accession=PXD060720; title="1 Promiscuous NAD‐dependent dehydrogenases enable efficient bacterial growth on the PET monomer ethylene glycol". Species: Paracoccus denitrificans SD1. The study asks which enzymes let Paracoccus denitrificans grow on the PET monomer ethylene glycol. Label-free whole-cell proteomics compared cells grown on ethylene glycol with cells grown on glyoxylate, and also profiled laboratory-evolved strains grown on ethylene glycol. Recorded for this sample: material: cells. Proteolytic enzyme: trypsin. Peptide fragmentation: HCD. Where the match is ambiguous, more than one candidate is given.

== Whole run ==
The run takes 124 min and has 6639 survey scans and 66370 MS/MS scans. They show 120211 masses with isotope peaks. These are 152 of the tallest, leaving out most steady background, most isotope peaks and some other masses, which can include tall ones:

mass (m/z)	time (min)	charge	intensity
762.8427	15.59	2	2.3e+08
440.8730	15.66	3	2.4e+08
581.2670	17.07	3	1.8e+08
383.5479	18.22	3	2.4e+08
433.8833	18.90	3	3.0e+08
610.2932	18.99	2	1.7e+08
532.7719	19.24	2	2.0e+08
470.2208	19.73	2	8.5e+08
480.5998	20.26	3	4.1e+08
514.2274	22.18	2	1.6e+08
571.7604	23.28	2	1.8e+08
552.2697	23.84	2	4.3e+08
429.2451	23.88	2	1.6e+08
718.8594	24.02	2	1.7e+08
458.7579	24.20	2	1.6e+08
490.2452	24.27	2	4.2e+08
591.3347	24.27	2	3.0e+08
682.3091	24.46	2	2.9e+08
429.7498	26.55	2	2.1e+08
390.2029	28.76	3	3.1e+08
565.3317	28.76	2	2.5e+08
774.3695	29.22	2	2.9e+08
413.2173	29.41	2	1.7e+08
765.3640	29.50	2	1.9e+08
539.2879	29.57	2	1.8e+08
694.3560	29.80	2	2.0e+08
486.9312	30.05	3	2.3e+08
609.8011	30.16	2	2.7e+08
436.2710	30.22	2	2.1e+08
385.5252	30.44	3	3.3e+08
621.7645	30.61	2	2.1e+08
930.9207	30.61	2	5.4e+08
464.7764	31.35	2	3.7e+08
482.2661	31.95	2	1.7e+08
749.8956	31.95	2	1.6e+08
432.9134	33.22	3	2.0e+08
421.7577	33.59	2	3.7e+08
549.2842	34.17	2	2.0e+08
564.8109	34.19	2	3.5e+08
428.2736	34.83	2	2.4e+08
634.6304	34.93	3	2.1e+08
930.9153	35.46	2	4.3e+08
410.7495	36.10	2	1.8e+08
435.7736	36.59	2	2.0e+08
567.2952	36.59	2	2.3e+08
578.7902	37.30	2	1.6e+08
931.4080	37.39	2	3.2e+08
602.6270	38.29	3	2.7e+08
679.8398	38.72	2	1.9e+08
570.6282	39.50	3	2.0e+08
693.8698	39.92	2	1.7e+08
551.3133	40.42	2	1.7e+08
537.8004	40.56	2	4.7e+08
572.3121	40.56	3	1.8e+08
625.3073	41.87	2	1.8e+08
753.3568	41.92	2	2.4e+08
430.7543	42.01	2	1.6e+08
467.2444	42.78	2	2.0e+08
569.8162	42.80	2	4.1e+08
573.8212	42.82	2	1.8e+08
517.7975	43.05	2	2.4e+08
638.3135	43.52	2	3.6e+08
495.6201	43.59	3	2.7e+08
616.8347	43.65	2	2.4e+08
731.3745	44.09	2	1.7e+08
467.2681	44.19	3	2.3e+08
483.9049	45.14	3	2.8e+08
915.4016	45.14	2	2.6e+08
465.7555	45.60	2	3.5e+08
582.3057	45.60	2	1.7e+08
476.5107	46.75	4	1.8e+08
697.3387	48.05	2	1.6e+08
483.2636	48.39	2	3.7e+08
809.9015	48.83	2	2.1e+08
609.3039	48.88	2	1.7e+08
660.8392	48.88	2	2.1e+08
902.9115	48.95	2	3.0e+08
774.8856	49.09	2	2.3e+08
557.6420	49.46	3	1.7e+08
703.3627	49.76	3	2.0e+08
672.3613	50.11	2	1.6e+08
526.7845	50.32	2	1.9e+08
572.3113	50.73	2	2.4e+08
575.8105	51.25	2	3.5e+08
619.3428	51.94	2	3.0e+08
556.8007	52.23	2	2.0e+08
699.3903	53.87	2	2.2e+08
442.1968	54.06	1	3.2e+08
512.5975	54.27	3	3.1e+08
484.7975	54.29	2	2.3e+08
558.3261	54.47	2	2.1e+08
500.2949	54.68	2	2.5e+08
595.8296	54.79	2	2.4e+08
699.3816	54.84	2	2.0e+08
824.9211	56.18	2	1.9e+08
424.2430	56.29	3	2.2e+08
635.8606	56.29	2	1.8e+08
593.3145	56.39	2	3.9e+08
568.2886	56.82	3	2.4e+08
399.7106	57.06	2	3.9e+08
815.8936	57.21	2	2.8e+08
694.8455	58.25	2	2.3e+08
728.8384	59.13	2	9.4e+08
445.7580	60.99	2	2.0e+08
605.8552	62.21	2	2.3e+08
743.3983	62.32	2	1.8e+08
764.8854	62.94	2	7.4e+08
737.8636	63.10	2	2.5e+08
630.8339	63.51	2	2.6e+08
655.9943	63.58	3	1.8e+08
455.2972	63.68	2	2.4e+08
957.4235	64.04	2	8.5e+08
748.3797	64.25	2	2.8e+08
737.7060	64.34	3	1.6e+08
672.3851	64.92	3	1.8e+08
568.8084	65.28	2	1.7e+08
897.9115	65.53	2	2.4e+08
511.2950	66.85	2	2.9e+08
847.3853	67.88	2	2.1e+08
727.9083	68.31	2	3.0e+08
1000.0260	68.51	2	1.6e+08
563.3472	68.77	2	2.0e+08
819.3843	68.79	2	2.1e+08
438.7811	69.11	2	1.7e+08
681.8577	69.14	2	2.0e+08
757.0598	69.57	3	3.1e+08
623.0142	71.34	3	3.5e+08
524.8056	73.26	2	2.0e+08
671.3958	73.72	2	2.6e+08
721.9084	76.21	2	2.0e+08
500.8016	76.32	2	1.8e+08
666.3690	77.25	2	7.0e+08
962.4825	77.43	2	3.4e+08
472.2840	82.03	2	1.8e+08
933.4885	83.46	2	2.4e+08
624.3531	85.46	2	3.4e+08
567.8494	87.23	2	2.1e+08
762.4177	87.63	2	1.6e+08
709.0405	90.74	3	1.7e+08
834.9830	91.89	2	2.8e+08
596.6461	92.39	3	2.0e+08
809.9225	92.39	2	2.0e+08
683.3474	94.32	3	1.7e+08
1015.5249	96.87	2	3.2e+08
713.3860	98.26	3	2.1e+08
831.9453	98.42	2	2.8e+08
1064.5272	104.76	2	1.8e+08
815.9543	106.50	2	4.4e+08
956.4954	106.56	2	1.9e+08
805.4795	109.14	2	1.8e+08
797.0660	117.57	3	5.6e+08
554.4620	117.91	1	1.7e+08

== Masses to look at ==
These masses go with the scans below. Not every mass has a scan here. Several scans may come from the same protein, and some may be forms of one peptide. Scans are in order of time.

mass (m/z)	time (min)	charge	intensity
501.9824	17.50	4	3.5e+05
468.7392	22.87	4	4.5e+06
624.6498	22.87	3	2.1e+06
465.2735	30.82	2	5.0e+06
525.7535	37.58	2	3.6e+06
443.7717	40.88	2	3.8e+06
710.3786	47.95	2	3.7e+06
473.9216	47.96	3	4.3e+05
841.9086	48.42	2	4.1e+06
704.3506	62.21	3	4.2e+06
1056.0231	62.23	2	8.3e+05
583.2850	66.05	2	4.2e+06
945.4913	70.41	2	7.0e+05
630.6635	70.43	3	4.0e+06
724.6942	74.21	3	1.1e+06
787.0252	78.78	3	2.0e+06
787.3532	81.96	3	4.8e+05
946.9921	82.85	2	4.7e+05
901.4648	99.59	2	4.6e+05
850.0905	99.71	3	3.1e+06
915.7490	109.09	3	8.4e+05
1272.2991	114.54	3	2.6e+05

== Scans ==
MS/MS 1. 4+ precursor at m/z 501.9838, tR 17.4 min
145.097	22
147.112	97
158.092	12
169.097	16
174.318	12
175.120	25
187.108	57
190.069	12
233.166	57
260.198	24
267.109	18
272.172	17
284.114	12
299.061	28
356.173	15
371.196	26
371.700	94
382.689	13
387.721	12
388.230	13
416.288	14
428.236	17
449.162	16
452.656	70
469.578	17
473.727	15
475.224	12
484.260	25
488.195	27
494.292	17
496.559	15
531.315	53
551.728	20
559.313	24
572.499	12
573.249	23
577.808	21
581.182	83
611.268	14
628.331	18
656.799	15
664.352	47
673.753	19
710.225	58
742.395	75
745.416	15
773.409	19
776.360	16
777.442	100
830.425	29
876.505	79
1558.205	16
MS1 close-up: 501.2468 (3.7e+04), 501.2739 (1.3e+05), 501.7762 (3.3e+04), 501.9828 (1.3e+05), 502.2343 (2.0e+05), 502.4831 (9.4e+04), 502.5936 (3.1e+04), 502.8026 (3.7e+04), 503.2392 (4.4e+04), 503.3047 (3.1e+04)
Ion assignments: no assignments
Candidate: unknown

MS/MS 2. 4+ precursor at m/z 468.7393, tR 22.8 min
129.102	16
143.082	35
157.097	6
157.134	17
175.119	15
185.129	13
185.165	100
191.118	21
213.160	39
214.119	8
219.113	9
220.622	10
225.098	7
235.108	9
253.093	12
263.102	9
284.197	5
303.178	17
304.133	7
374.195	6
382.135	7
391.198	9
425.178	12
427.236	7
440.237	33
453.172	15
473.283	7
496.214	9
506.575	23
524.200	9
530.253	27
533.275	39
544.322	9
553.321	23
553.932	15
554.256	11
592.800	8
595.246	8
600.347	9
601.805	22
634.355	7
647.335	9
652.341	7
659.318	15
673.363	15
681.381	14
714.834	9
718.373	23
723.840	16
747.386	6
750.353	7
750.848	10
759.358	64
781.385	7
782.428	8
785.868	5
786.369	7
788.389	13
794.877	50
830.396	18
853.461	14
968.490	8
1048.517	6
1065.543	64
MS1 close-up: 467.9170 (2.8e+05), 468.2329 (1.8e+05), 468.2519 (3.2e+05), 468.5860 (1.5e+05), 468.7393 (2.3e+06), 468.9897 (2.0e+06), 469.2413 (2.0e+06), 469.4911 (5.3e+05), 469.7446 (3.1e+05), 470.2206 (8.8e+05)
Ion assignments: 175.119 is y1 | 303.178 is y2 | 440.237 is y3 | 220.622 is y3++ | 553.321 is y4 | 681.381 is y5 | 782.428 is y6 | 853.461 is y7 | 427.236 is y7++ | 968.490 is y8 | 1065.543 is y9 | 533.275 is y9++ | 601.805 is y10++ | 659.318 is y11++ | 723.840 is y12++ | 759.358 is y13++ | 506.575 is y13+++ | 794.877 is y14++ | 530.253 is y14+++ | 830.396 is y15++ | 553.932 is y15+++ | 213.160 is b2 | 284.197 is b3 | 1048.517 is y9-NH3 | 592.800 is y10-H2O++ | 714.834 is y12-H2O++ | 750.353 is y13-H2O++ | 750.848 is y13-NH3++ | 785.868 is y14-H2O++ | 786.369 is y14-NH3++ | 185.165 is a2 | 143.082 is AA internal | 157.134 is LA-CO internal | 185.129 is LA internal | 214.119 is AAA internal | 225.098 is DH-CO internal | 253.093 is DH internal | 382.135 is EDH internal | 453.172 is AEDH internal
Candidate: VLAAAEDHPDATQLHQR (0.99)
Source protein: Ferric uptake regulation protein (fur, A1B1H1)

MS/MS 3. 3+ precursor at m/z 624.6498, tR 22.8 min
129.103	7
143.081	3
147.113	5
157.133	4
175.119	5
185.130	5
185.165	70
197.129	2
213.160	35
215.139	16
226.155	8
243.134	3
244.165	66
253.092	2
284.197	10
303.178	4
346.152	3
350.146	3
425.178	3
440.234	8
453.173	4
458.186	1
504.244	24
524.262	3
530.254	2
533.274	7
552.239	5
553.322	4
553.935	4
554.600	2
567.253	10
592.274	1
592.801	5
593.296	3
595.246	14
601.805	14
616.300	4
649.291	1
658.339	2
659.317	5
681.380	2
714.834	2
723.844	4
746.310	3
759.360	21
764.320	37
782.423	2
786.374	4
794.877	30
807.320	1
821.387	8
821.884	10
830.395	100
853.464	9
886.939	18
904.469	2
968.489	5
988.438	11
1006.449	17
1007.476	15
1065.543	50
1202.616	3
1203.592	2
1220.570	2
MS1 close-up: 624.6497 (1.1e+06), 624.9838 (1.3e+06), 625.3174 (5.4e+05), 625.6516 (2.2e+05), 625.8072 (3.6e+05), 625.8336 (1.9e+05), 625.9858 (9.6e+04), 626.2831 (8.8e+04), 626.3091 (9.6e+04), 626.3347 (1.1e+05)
The same neutral mass as scan 2, at another charge and at about the same time. Recurring here: that scan's y10++, y11++, y12++, y13++, y14++, y14+++, y15++ and y15+++.
Ion assignments: 175.119 is y1 | 303.178 is y2 | 440.234 is y3 | 553.322 is y4 | 681.380 is y5 | 782.423 is y6 | 853.464 is y7 | 968.489 is y8 | 1065.543 is y9 | 533.274 is y9++ | 1202.616 is y10 | 601.805 is y10++ | 659.317 is y11++ | 723.844 is y12++ | 759.360 is y13++ | 794.877 is y14++ | 530.254 is y14+++ | 830.395 is y15++ | 553.935 is y15+++ | 886.939 is y16++ | 213.160 is b2 | 284.197 is b3 | 592.801 is y10-H2O++ | 593.296 is y10-NH3++ | 714.834 is y12-H2O++ | 821.387 is y15-H2O++ | 821.884 is y15-NH3++ | 185.165 is a2 | 143.081 is AA internal | 157.133 is LA-CO internal | 185.130 is LA internal | 253.092 is DH internal | 350.146 is DHP internal | 453.173 is AEDH internal
Candidate: VLAAAEDHPDATQLHQR (0.99)
Source protein: Ferric uptake regulation protein (fur, A1B1H1)
Likely interfering peptide: EIPDHGELDPK (2+, m/z 625.31): 147.113 is y1 | 243.134 is b2 | 244.165 is y2 | 592.274 is b5 | 649.291 is b6 | 658.339 is y6 | 1006.449 is b9 | 1007.476 is y9

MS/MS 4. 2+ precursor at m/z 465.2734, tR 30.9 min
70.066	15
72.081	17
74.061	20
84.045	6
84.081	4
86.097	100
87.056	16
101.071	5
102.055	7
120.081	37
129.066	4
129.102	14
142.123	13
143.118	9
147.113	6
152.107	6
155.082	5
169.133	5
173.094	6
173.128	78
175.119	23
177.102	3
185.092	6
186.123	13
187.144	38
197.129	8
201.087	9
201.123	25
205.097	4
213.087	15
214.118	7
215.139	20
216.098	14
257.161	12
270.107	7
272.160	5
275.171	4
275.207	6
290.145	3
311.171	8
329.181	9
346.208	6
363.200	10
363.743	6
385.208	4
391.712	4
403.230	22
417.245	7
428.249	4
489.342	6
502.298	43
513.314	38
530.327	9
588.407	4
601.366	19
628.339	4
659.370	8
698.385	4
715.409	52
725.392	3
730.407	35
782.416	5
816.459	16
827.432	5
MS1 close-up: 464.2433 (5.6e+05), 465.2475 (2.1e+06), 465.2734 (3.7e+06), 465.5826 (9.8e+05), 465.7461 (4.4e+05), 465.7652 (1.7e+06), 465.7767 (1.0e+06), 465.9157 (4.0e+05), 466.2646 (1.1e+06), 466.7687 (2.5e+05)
Ion assignments: 175.119 is y1 | 290.145 is y2 | 403.230 is y3 | 502.298 is y4 | 601.366 is y5 | 715.409 is y6 | 816.459 is y7 | 215.139 is b2 | 329.181 is b3 | 428.249 is b4 | 698.385 is y6-NH3 | 197.129 is b2-H2O | 311.171 is b3-H2O | 187.144 is a2 | 186.123 is NV-CO internal | 214.118 is NV internal | 216.098 is TN internal | 72.081 is imm V | 74.061 is imm T | 86.097 is imm L/I | 87.056 is imm N
Candidate: LTNVVIDR (0.99)
Source protein: Glucose-1-phosphate adenylyltransferase (glgC, A1BAE7)

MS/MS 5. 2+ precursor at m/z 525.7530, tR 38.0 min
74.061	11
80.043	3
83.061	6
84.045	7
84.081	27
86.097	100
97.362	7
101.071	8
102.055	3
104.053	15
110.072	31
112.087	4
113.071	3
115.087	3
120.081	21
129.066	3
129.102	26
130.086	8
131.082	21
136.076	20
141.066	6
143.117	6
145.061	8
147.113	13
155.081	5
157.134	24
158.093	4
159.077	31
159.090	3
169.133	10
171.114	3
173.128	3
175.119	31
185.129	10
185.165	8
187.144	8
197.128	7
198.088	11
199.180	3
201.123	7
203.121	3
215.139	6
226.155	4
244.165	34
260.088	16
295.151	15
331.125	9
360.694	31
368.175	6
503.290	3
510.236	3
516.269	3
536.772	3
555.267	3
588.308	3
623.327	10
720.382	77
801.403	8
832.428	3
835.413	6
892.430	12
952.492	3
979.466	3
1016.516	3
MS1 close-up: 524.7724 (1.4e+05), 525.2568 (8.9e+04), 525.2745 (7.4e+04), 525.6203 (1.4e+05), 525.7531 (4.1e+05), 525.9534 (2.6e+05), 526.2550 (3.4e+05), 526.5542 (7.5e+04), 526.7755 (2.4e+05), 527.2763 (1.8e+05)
Ion assignments: 175.119 is y1 | 623.327 is y4 | 720.382 is y5 | 360.694 is y5++ | 835.413 is y6 | 892.430 is y7 | 979.466 is y8 | 159.077 is b2 | 331.125 is b4 | 158.093 is y1-NH3 | 141.066 is b2-H2O | 198.088 is b3-H2O | 131.082 is a2 | 260.088 is SGD internal | 112.087 is imm R-NH3 | 136.076 is imm Y | 159.090 is imm W
Candidate: ASGDPVYWR (0.99)
Source protein: Glucose-1-phosphate adenylyltransferase (glgC, A1BAE7)

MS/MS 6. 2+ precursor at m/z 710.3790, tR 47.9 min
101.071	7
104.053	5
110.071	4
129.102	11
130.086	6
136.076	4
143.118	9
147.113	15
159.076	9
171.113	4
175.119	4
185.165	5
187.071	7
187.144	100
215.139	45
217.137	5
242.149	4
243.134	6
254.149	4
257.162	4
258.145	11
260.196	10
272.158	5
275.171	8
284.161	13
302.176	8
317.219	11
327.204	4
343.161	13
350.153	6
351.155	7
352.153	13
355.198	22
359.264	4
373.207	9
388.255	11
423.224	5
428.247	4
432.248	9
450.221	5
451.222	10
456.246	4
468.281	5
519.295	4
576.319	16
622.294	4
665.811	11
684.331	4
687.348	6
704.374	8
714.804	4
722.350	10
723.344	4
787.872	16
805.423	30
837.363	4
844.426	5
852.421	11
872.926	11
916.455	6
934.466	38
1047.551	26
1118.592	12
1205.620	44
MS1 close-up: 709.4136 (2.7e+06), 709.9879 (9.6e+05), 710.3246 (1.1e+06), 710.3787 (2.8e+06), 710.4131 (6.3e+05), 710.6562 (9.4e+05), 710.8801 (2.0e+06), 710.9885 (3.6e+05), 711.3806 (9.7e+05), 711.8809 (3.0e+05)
Ion assignments: 147.113 is y1 | 275.171 is y2 | 388.255 is y3 | 519.295 is y4 | 576.319 is y5 | 704.374 is y6 | 805.423 is y7 | 934.466 is y8 | 1047.551 is y9 | 1118.592 is y10 | 1205.620 is y11 | 215.139 is b2 | 302.176 is b3 | 373.207 is b4 | 129.102 is y1-H2O | 130.086 is y1-NH3 | 257.162 is y2-H2O | 258.145 is y2-NH3 | 687.348 is y6-NH3 | 916.455 is y8-H2O | 284.161 is b3-H2O | 355.198 is b4-H2O | 468.281 is b5-H2O | 187.144 is a2 | 159.076 is SA internal | 242.149 is IQ internal | 243.134 is LE internal | 254.149 is LSA-H2O internal | 272.158 is LSA internal | 101.071 is imm Q | 104.053 is imm M
Candidate: TLSALETQGMIQK (0.99)
Source protein: Ferric uptake regulation protein (fur, A1B1H1)

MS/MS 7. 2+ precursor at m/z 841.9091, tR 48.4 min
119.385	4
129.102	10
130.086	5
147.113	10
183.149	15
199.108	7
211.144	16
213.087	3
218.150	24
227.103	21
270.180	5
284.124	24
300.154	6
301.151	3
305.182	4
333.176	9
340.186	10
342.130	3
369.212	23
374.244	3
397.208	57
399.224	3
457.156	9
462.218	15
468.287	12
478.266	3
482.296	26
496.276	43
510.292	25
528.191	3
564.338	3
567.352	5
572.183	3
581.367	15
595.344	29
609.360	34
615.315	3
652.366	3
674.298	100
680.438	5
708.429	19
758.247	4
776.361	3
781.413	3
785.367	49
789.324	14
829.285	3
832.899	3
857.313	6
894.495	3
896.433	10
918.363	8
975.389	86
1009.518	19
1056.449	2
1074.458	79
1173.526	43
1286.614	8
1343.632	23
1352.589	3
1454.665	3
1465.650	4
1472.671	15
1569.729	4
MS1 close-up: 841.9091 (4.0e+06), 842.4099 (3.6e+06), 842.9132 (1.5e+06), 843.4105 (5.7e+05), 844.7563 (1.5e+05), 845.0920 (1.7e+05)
Ion assignments: 147.113 is y1 | 218.150 is y2 | 333.176 is y3 | 462.218 is y4 | 674.298 is y6 | 789.324 is y7 | 918.363 is y8 | 975.389 is y9 | 1074.458 is y10 | 1173.526 is y11 | 1286.614 is y12 | 1343.632 is y13 | 1472.671 is y14 | 1569.729 is y15 | 785.367 is y15++ | 211.144 is b2 | 340.186 is b3 | 397.208 is b4 | 510.292 is b5 | 609.360 is b6 | 708.429 is b7 | 894.495 is b9 | 1009.518 is b10 | 129.102 is y1-H2O | 130.086 is y1-NH3 | 1056.449 is y10-H2O | 1454.665 is y14-H2O | 776.361 is y15-H2O++ | 183.149 is a2 | 369.212 is a4 | 482.296 is a5 | 581.367 is a6 | 680.438 is a7 | 832.899 is p-H2O++ | 199.108 is PE-CO internal | 213.087 is DP internal | 227.103 is PE internal | 270.180 is GLV internal | 284.124 is PEG internal | 300.154 is EGL internal | 342.130 is EDP internal | 399.224 is EGLV internal | 457.156 is EDPD internal | 496.276 is PEGLV internal | 528.191 is PDEDA internal | 595.344 is PEGLVV internal
Candidate: IPEGLVVGEDPDEDAK (0.99)
Source protein: Glucose-1-phosphate adenylyltransferase (glgC, A1BAE7)

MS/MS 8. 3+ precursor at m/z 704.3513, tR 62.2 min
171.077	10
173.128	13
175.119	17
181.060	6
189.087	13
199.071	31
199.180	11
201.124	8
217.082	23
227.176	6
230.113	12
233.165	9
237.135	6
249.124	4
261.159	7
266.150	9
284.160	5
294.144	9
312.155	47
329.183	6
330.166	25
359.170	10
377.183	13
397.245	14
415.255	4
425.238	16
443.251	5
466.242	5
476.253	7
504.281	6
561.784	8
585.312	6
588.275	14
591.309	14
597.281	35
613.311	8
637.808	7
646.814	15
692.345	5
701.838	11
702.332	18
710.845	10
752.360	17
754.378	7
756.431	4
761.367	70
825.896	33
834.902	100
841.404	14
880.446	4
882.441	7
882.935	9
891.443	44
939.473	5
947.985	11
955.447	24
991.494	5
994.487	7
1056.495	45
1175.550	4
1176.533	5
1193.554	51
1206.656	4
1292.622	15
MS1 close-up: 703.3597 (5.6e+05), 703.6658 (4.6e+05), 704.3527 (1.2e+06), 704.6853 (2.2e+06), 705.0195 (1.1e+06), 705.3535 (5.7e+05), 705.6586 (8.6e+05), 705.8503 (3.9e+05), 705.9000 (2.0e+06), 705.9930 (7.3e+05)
Ion assignments: 175.119 is y1 | 504.281 is y4 | 591.309 is y5 | 754.378 is y6 | 841.404 is y7 | 955.447 is y8 | 1056.495 is y9 | 1193.554 is y10 | 597.281 is y10++ | 1292.622 is y11 | 646.814 is y11++ | 710.845 is y12++ | 761.367 is y13++ | 834.902 is y14++ | 891.443 is y15++ | 947.985 is y16++ | 991.494 is y17++ | 217.082 is b2 | 330.166 is b3 | 443.251 is b4 | 1175.550 is y10-H2O | 1176.533 is y10-NH3 | 588.275 is y10-H2O++ | 637.808 is y11-H2O++ | 701.838 is y12-H2O++ | 702.332 is y12-NH3++ | 825.896 is y14-H2O++ | 882.441 is y15-H2O++ | 882.935 is y15-NH3++ | 939.473 is y16-NH3++ | 199.071 is b2-H2O | 312.155 is b3-H2O | 425.238 is b4-H2O | 752.360 is b13-NH3++ | 189.087 is a2 | 415.255 is a4 | 173.128 is SL-CO internal | 199.180 is LL-CO internal | 201.124 is SL internal | 227.176 is LL internal | 230.113 is TQ internal | 233.165 is LF-CO internal | 237.135 is VH internal | 249.124 is FT internal | 261.159 is LF internal | 329.183 is TQV internal | 359.170 is FTQ-H2O internal | 377.183 is FTQ internal | 466.242 is TQVH internal | 476.253 is FTQV internal
Candidate: ESLLFTQVHTNSYSSLER (0.99)
Source protein: Glucose-1-phosphate adenylyltransferase (glgC, A1BAE7)

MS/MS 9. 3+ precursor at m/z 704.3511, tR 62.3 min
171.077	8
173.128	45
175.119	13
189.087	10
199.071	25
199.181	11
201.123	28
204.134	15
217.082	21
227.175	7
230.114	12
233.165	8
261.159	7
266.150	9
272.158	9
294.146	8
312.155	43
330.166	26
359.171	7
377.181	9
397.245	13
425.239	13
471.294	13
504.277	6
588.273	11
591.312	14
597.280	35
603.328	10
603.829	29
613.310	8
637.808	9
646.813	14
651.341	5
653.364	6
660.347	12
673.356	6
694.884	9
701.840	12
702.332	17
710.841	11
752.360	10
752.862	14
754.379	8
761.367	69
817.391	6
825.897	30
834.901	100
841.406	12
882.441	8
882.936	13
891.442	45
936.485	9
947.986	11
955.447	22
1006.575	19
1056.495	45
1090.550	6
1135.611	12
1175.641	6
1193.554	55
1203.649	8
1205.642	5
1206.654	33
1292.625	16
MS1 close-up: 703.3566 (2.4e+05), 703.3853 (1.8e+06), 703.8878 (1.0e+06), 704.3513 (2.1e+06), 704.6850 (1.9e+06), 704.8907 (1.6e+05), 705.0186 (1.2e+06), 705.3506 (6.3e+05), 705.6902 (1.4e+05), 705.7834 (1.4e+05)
The same precursor as scan 8 and at about the same time. Recurring here: that scan's y10++, y11, y11++, y12++, y13++, y14++, y15++ and y16++.
Ion assignments: 175.119 is y1 | 504.277 is y4 | 591.312 is y5 | 754.379 is y6 | 841.406 is y7 | 955.447 is y8 | 1056.495 is y9 | 1193.554 is y10 | 597.280 is y10++ | 1292.625 is y11 | 646.813 is y11++ | 710.841 is y12++ | 761.367 is y13++ | 834.901 is y14++ | 891.442 is y15++ | 947.986 is y16++ | 217.082 is b2 | 330.166 is b3 | 588.273 is y10-H2O++ | 637.808 is y11-H2O++ | 701.840 is y12-H2O++ | 702.332 is y12-NH3++ | 752.862 is y13-NH3++ | 825.897 is y14-H2O++ | 882.441 is y15-H2O++ | 882.936 is y15-NH3++ | 199.071 is b2-H2O | 312.155 is b3-H2O | 425.239 is b4-H2O | 673.356 is b6-H2O | 752.360 is b13-NH3++ | 189.087 is a2 | 173.128 is SL-CO internal | 199.181 is LL-CO internal | 201.123 is SL internal | 227.175 is LL internal | 230.114 is TQ internal | 233.165 is LF-CO internal | 261.159 is LF internal | 359.171 is FTQ-H2O internal | 377.181 is FTQ internal
Candidate: ESLLFTQVHTNSYSSLER (0.99)
Source protein: Glucose-1-phosphate adenylyltransferase (glgC, A1BAE7)

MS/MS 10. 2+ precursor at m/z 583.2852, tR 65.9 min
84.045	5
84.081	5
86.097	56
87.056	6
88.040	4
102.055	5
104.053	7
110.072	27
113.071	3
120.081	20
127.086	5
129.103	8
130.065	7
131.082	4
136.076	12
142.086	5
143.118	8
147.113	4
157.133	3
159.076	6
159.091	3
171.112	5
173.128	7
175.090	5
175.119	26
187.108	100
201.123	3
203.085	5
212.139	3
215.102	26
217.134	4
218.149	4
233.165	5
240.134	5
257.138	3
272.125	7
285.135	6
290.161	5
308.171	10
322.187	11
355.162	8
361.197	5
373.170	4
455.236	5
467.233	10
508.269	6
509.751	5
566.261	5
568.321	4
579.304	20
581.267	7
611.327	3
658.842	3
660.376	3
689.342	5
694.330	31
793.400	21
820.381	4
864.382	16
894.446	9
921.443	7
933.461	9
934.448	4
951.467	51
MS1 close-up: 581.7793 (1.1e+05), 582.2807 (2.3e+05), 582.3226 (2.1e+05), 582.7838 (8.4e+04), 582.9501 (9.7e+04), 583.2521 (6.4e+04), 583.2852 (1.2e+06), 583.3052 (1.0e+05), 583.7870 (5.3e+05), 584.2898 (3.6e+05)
Ion assignments: 175.119 is y1 | 361.197 is y2 | 508.269 is y3 | 579.304 is y4 | 694.330 is y5 | 793.400 is y6 | 894.446 is y7 | 951.467 is y8 | 215.102 is b2 | 272.125 is b3 | 373.170 is b4 | 933.461 is y8-H2O | 934.448 is y8-NH3 | 467.233 is y8-H2O++ | 355.162 is b4-H2O | 88.040 is a1 | 187.108 is a2 | 131.082 is GT-CO internal | 159.076 is GT internal | 173.128 is TV-CO internal | 201.123 is TV internal | 120.081 is imm F | 159.091 is imm W
Candidate: DVGTVDAFWR (0.99)
Source protein: Glucose-1-phosphate adenylyltransferase (glgC, A1BAE7)

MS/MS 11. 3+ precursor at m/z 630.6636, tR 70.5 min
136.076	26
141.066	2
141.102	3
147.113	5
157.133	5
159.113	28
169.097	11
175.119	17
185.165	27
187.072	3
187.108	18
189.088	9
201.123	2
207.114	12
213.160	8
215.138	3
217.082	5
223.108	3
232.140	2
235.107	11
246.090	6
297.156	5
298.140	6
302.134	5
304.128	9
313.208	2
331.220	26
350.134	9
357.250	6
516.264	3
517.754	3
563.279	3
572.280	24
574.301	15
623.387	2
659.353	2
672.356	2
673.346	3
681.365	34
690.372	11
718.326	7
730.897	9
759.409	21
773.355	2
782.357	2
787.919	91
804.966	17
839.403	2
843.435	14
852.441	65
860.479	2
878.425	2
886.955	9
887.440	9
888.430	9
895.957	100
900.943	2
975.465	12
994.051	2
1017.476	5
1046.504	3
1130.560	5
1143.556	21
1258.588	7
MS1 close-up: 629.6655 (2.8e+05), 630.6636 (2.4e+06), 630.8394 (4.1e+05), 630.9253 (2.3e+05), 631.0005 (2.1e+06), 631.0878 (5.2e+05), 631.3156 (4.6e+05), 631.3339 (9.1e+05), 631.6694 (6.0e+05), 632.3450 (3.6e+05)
Ion assignments: 175.119 is y1 | 331.220 is y2 | 690.372 is y5 | 517.754 is y8++ | 574.301 is y9++ | 681.365 is y11++ | 730.897 is y12++ | 759.409 is y13++ | 787.919 is y14++ | 852.441 is y15++ | 895.957 is y16++ | 187.108 is b2 | 313.208 is y2-H2O | 672.356 is y5-H2O | 673.346 is y5-NH3 | 1017.476 is y8-NH3 | 1130.560 is y9-NH3 | 843.435 is y15-H2O++ | 886.955 is y16-H2O++ | 887.440 is y16-NH3++ | 169.097 is b2-H2O | 298.140 is b3-H2O | 159.113 is a2 | 187.072 is EG internal | 189.088 is SE-CO internal | 201.123 is VT internal | 215.138 is TL internal | 217.082 is SE internal | 516.264 is MLDR internal
Candidate: VSEGGVTLITQDMLDRR (0.99)
Source protein: Glucose-1-phosphate adenylyltransferase (glgC, A1BAE7)
Likely interfering peptide: IVSFSVDPASGLSDFHGR (3+, m/z 630.98): 213.160 is b2 | 232.140 is y2 | 718.326 is y6 | 888.430 is y8 | 975.465 is y9 | 1046.504 is y10 | 1143.556 is y11 | 1258.588 is y12

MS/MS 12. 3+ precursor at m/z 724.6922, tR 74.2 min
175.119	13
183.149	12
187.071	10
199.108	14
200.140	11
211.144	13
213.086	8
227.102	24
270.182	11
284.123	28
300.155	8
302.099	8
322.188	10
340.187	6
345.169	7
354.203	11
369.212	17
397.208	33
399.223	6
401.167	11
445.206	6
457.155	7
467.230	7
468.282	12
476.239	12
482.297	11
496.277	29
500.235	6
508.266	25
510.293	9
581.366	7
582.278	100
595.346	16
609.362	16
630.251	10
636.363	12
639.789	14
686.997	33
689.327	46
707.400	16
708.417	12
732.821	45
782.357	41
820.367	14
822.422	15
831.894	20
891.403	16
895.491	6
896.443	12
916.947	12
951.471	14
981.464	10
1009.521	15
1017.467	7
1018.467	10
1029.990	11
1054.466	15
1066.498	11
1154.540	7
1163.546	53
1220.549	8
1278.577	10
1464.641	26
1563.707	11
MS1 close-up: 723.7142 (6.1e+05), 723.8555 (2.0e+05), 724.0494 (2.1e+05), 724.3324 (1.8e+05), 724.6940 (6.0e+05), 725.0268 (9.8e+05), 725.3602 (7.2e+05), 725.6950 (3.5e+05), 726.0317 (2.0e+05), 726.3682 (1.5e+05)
Against scan 7, the neutral mass is about 489.25 Da heavier. Shared peaks include scan 7's b2, b3, b4, b5, b6 and b10. Shifted by that mass: that scan's y1 to 636.363 (y4 here), y2 to 707.400 (y5 here), y3 to 822.422 (y6 here), y4 to 951.471 (y7 here), y6 to 1163.546 (y9 here).
Ion assignments: 175.119 is y1 | 322.188 is y2 | 508.266 is y3 | 636.363 is y4 | 707.400 is y5 | 354.203 is y5++ | 822.422 is y6 | 951.471 is y7 | 476.239 is y7++ | 1066.498 is y8 | 1163.546 is y9 | 582.278 is y9++ | 1278.577 is y10 | 639.789 is y10++ | 1464.641 is y12 | 732.821 is y12++ | 1563.707 is y13 | 782.357 is y13++ | 831.894 is y14++ | 916.947 is y16++ | 981.464 is y17++ | 1029.990 is y18++ | 686.997 is y18+++ | 211.144 is b2 | 340.187 is b3 | 397.208 is b4 | 510.293 is b5 | 609.362 is b6 | 1009.521 is b10 | 467.230 is y7-H2O++ | 183.149 is a2 | 369.212 is a4 | 482.297 is a5 | 581.366 is a6 | 187.071 is EG internal | 199.108 is PE-CO internal | 200.140 is AK internal | 213.086 is DP internal | 227.102 is PE internal | 270.182 is GLV internal | 284.123 is PEG internal | 300.155 is EGL internal | 302.099 is GED internal | 399.223 is EGLV internal | 401.167 is VGED internal | 457.155 is EDPD internal | 496.277 is PEGLV internal | 595.346 is PEGLVV internal
Candidate: IPEGLVVGEDPDEDAKWFR (0.99)
Source protein: Glucose-1-phosphate adenylyltransferase (glgC, A1BAE7)

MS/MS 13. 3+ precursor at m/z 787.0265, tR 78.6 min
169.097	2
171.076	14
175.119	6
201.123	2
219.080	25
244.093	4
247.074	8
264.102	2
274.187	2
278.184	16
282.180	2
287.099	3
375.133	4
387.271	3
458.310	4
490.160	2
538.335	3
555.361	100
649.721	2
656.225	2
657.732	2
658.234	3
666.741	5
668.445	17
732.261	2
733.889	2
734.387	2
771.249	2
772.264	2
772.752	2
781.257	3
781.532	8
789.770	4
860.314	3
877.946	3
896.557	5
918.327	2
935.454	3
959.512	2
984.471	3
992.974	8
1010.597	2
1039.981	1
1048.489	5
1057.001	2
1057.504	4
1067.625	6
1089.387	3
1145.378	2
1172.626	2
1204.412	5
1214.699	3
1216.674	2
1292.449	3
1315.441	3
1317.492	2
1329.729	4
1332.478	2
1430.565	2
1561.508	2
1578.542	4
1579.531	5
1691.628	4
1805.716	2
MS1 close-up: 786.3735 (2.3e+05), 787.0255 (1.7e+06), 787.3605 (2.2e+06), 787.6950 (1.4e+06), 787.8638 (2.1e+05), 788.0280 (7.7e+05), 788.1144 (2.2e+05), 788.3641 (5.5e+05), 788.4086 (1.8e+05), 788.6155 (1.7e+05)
Ion assignments: 175.119 is y1 | 274.187 is y2 | 387.271 is y3 | 458.310 is y4 | 555.361 is y5 | 278.184 is y5++ | 668.445 is y6 | 781.532 is y7 | 896.557 is y8 | 1010.597 is y9 | 1067.625 is y10 | 1214.699 is y11 | 1329.729 is y12 | 733.889 is y13++ | 877.946 is y16++ | 935.454 is y17++ | 992.974 is y18++ | 1057.001 is y19++ | 247.074 is b2 | 375.133 is b3 | 490.160 is b4 | 1145.378 is b10 | 1292.449 is b11 | 732.261 is b13++ | 1578.542 is b14 | 789.770 is b14++ | 1691.628 is b15 | 538.335 is y5-NH3 | 1048.489 is y19-NH3++ | 1561.508 is b14-NH3 | 781.257 is b14-NH3++ | 219.080 is a2 | 169.097 is PA internal | 244.093 is QD internal | 282.180 is IPA internal | 287.099 is GND internal | 734.387 is y13++ 13C | 1057.504 is y19++ 13C | 1579.531 is b14 13C
Candidate: DMQDDNSSHDFGNDLIPAIVR (0.99)
Source protein: Glucose-1-phosphate adenylyltransferase (glgC, A1BAE7)

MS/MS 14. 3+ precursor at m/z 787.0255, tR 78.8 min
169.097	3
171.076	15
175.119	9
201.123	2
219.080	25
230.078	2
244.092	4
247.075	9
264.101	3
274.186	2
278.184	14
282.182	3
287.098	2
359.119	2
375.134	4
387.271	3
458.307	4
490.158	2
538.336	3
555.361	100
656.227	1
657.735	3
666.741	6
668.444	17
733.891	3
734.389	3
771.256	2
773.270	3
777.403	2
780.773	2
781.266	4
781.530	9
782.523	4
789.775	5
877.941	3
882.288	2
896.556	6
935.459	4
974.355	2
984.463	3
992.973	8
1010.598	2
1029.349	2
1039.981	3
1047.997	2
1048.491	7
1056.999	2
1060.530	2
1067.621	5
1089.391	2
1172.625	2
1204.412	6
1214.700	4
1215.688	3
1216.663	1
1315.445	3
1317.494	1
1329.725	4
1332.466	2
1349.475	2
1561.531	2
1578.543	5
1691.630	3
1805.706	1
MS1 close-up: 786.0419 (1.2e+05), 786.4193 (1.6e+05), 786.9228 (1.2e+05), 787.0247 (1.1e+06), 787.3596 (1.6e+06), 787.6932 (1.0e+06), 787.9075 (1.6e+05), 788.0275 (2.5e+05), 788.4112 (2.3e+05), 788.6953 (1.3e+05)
The same precursor as scan 13 and at about the same time. Shared peaks include that scan's y10, y11, y12, y13++, y16++, y17++, y18++ and y19++.
Ion assignments: 175.119 is y1 | 274.186 is y2 | 387.271 is y3 | 458.307 is y4 | 555.361 is y5 | 278.184 is y5++ | 668.444 is y6 | 781.530 is y7 | 896.556 is y8 | 1010.598 is y9 | 1067.621 is y10 | 1214.700 is y11 | 1329.725 is y12 | 733.891 is y13++ | 777.403 is y14++ | 877.941 is y16++ | 935.459 is y17++ | 992.973 is y18++ | 1056.999 is y19++ | 247.075 is b2 | 375.134 is b3 | 490.158 is b4 | 1349.475 is b12 | 1578.543 is b14 | 789.775 is b14++ | 1691.630 is b15 | 538.336 is y5-NH3 | 984.463 is y18-NH3++ | 1047.997 is y19-H2O++ | 1048.491 is y19-NH3++ | 780.773 is b14-H2O++ | 781.266 is b14-NH3++ | 219.080 is a2 | 169.097 is PA internal | 230.078 is DN internal | 244.092 is QD internal | 282.182 is IPA internal | 287.098 is GND internal | 359.119 is QDD internal | 734.389 is y13++ 13C
Candidate: DMQDDNSSHDFGNDLIPAIVR (0.99)
Source protein: Glucose-1-phosphate adenylyltransferase (glgC, A1BAE7)

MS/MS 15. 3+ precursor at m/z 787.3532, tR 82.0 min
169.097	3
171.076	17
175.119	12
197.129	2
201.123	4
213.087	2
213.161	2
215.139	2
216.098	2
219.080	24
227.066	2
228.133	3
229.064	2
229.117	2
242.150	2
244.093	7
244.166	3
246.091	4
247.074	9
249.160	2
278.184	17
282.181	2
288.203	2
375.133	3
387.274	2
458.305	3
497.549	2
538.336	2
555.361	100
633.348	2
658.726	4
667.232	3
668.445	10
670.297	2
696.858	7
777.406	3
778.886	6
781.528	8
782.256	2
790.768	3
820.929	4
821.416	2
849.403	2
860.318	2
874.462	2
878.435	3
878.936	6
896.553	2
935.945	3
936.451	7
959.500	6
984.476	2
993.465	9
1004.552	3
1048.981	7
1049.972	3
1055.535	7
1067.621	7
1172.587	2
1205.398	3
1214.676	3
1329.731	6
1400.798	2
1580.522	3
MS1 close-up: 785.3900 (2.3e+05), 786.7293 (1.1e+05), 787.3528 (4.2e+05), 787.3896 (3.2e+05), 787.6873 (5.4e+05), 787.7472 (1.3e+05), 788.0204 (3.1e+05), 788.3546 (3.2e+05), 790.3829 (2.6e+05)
Against scan 13, this peptide measures about 0.98 Da heavier. The peaks in common include scan 13's y3, y4, y5, y5++, y6, y7, y8 and y10. Shifted by that mass, divided by the ion's charge: that scan's y16++ to 878.435, y17++ to 935.945, y18++ to 993.465.
Ion assignments: 175.119 is y1 | 387.274 is y3 | 458.305 is y4 | 555.361 is y5 | 278.184 is y5++ | 668.445 is y6 | 781.528 is y7 | 896.553 is y8 | 1067.621 is y10 | 777.406 is y14++ | 820.929 is y15++ | 878.435 is y16++ | 935.945 is y17++ | 993.465 is y18++ | 247.074 is b2 | 375.133 is b3 | 538.336 is y5-NH3 | 1048.981 is y19-NH3++ | 229.064 is b2-H2O | 219.080 is a2 | 169.097 is PA internal | 201.123 is DL-CO internal | 213.161 is IV internal | 216.098 is QD-CO internal | 229.117 is DL internal | 244.093 is QD internal | 282.181 is IPA internal
Candidate: DMQDDN[Deamidated]SSHDFGNDLIPAIVR (0.95)
Source protein: Glucose-1-phosphate adenylyltransferase (glgC, A1BAE7)

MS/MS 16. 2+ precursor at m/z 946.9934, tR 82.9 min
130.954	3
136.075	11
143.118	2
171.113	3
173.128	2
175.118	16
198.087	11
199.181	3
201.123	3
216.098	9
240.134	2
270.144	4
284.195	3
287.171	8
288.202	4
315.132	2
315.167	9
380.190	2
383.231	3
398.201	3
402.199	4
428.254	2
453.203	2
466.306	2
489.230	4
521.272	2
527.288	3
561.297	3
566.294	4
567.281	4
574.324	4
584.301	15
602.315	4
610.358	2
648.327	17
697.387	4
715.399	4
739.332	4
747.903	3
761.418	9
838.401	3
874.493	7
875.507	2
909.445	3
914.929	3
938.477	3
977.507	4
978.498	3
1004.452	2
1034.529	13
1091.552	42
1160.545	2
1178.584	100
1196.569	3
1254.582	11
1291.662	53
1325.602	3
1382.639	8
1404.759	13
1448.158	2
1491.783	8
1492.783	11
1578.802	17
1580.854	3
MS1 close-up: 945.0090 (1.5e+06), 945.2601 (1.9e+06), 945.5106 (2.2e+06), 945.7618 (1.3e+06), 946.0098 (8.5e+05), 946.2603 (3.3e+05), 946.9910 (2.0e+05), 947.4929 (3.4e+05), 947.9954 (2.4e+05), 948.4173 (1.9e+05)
Ion assignments: 175.118 is y1 | 288.202 is y2 | 561.297 is y5 | 648.327 is y6 | 761.418 is y7 | 874.493 is y8 | 977.507 is y9 | 1034.529 is y10 | 1091.552 is y11 | 1178.584 is y12 | 1291.662 is y13 | 1404.759 is y14 | 1491.783 is y15 | 1578.802 is y16 | 216.098 is b3 | 315.167 is b4 | 402.199 is b5 | 489.230 is b6 | 602.315 is b7 | 715.399 is b8 | 198.087 is b3-H2O | 584.301 is b7-H2O | 697.387 is b8-H2O | 287.171 is a4 | 574.324 is a7 | 938.477 is p-NH3++ | 143.118 is AV-CO internal | 171.113 is AV internal | 173.128 is SL-CO internal | 201.123 is SL internal | 1492.783 is y15 13C
Candidate: GSAVSSLISGGCIISGSEIR (0.90)
Source protein: Glucose-1-phosphate adenylyltransferase (glgC, A1BAE7)
Likely interfering peptide: LLGDLGAGMDIVSGGEYAR (2+, m/z 947.47): 284.195 is b3 | 739.332 is y7 | 838.401 is y8 | 1254.582 is y12 | 1382.639 is y14

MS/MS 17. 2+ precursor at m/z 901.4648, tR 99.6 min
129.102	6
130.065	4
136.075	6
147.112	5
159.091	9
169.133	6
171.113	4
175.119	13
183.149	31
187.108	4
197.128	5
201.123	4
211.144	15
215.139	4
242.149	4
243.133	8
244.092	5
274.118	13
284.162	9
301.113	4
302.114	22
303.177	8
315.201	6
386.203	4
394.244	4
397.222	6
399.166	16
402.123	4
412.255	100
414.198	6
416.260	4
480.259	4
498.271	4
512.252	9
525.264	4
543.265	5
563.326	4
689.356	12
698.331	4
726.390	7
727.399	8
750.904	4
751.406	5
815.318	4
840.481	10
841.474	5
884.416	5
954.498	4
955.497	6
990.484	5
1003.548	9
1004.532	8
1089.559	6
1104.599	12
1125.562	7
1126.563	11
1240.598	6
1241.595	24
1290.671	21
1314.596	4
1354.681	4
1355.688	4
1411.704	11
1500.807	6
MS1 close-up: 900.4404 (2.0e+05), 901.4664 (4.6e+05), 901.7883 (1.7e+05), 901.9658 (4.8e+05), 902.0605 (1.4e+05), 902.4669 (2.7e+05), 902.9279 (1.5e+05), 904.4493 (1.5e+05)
Ion assignments: 147.112 is y1 | 315.201 is y3 | 412.255 is y4 | 840.481 is y8 | 1003.548 is y9 | 1104.599 is y10 | 1290.671 is y11 | 1500.807 is y13 | 750.904 is y13++ | 302.114 is b2 | 399.166 is b3 | 512.252 is b4 | 698.331 is b5 | 129.102 is y1-H2O | 201.123 is y2-NH3 | 394.244 is y4-H2O | 274.118 is a2 | 169.133 is VP-CO internal | 183.149 is PI-CO internal | 197.128 is VP internal | 211.144 is PI internal | 215.139 is EL-CO internal | 243.133 is EL internal | 397.222 is WPI internal | 498.271 is PIWT internal | 136.075 is imm Y | 159.091 is imm W | 751.406 is y13++ 13C
Candidate: DWPIWTYSELVPPAK (0.99)
Source protein: Glucose-1-phosphate adenylyltransferase (glgC, A1BAE7)

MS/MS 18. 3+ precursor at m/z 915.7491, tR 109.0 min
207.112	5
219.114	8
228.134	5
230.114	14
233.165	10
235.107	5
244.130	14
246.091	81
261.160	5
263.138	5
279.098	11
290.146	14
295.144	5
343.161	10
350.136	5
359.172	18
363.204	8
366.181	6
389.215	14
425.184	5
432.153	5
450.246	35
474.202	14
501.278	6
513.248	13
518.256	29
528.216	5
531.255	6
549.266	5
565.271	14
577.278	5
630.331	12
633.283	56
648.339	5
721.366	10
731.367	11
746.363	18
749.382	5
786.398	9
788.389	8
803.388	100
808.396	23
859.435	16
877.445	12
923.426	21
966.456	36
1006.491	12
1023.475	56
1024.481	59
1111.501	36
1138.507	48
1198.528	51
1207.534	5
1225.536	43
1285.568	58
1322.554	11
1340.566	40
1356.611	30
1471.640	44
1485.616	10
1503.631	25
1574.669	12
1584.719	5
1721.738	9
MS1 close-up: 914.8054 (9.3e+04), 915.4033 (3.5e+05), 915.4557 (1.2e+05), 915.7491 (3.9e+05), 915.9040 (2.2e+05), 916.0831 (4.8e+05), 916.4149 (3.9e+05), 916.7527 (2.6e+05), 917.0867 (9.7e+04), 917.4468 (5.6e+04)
Ion assignments: no assignments
Candidate: unknown

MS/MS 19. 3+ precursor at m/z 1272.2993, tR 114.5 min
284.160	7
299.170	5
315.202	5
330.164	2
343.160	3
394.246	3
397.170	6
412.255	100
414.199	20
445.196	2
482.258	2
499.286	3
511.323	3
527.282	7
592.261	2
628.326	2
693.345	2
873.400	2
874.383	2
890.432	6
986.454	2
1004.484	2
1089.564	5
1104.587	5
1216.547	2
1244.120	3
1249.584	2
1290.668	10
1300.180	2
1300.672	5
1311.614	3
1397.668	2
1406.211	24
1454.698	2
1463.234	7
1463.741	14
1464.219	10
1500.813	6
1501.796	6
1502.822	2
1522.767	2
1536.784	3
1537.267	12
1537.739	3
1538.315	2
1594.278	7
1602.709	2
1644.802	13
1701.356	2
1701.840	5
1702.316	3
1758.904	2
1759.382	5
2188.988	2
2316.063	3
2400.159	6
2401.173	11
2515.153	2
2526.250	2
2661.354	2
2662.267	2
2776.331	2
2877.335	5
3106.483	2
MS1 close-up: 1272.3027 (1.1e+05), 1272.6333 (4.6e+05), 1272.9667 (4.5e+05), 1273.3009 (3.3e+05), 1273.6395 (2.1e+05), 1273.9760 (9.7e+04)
Against scan 17, this peptide measures about 2012.96 Da heavier. Shared peaks include scan 17's y3, y4, y10, y11 and y13.
Ion assignments: 315.202 is y3 | 412.255 is y4 | 511.323 is y5 | 1104.587 is y10 | 1290.668 is y11 | 1500.813 is y13 | 1300.180 is y21++ | 1406.211 is y23++ | 1463.234 is y24++ | 1536.784 is y25++ | 1594.278 is y26++ | 1644.802 is y27++ | 1701.356 is y28++ | 299.170 is b3 | 414.199 is b4 | 527.282 is b5 | 628.326 is b6 | 890.432 is b8 | 1216.547 is b11 | 1702.316 is b28++ | 394.246 is y4-H2O | 397.170 is b4-NH3 | 873.400 is b8-NH3 | 986.454 is b9-H2O | 1311.614 is b12-H2O | 1397.668 is b23-H2O++ | 499.286 is a5 | 330.164 is DLT internal | 343.160 is NID internal | 445.196 is DLTD internal | 1300.672 is y21++ 13C | 1463.741 is y24++ 13C
Candidate: ANIDLTDFNPDLNLWDRDWPIWTYSELVPPAK (0.90)
Source protein: Glucose-1-phosphate adenylyltransferase (glgC, A1BAE7)

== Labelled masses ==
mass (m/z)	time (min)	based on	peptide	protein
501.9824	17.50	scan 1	unlabelled	-
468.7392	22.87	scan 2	VLAAAEDHPDATQLHQR	fur
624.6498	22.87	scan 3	VLAAAEDHPDATQLHQR	fur
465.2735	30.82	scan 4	LTNVVIDR	glgC
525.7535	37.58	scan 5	ASGDPVYWR	glgC
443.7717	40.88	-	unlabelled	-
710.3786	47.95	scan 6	TLSALETQGMIQK	fur
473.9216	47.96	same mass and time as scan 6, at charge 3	TLSALETQGMIQK	fur
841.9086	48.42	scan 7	IPEGLVVGEDPDEDAK	glgC
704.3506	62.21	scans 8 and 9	ESLLFTQVHTNSYSSLER	glgC
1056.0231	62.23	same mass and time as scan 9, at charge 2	ESLLFTQVHTNSYSSLER	glgC
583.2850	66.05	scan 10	DVGTVDAFWR	glgC
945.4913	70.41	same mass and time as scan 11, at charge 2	VSEGGVTLITQDMLDRR	glgC
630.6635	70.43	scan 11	VSEGGVTLITQDMLDRR	glgC
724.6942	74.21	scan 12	IPEGLVVGEDPDEDAKWFR	glgC
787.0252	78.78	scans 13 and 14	DMQDDNSSHDFGNDLIPAIVR	glgC
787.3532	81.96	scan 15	DMQDDN[Deamidated]SSHDFGNDLIPAIVR	glgC
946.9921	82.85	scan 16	GSAVSSLISGGCIISGSEIR	glgC
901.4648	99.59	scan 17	DWPIWTYSELVPPAK	glgC
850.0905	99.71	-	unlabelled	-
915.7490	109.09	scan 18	unlabelled	-
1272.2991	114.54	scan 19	ANIDLTDFNPDLNLWDRDWPIWTYSELVPPAK	glgC

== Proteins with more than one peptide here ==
- Scans 2, 3 and 6: 2 peptides of Ferric uptake regulation protein (fur, A1B1H1). These scans cover residues 31-47 and 63-75 of its 140 residues.
- Scans 4, 5, 7, 8, 9, 10, 11, 12, 13, 14, 15, 16, 17 and 19: 11 peptides of Glucose-1-phosphate adenylyltransferase (glgC, A1BAE7). These scans cover residues 222-242, 258-308, 318-355, 370-377 and 381-416 of its 420 residues.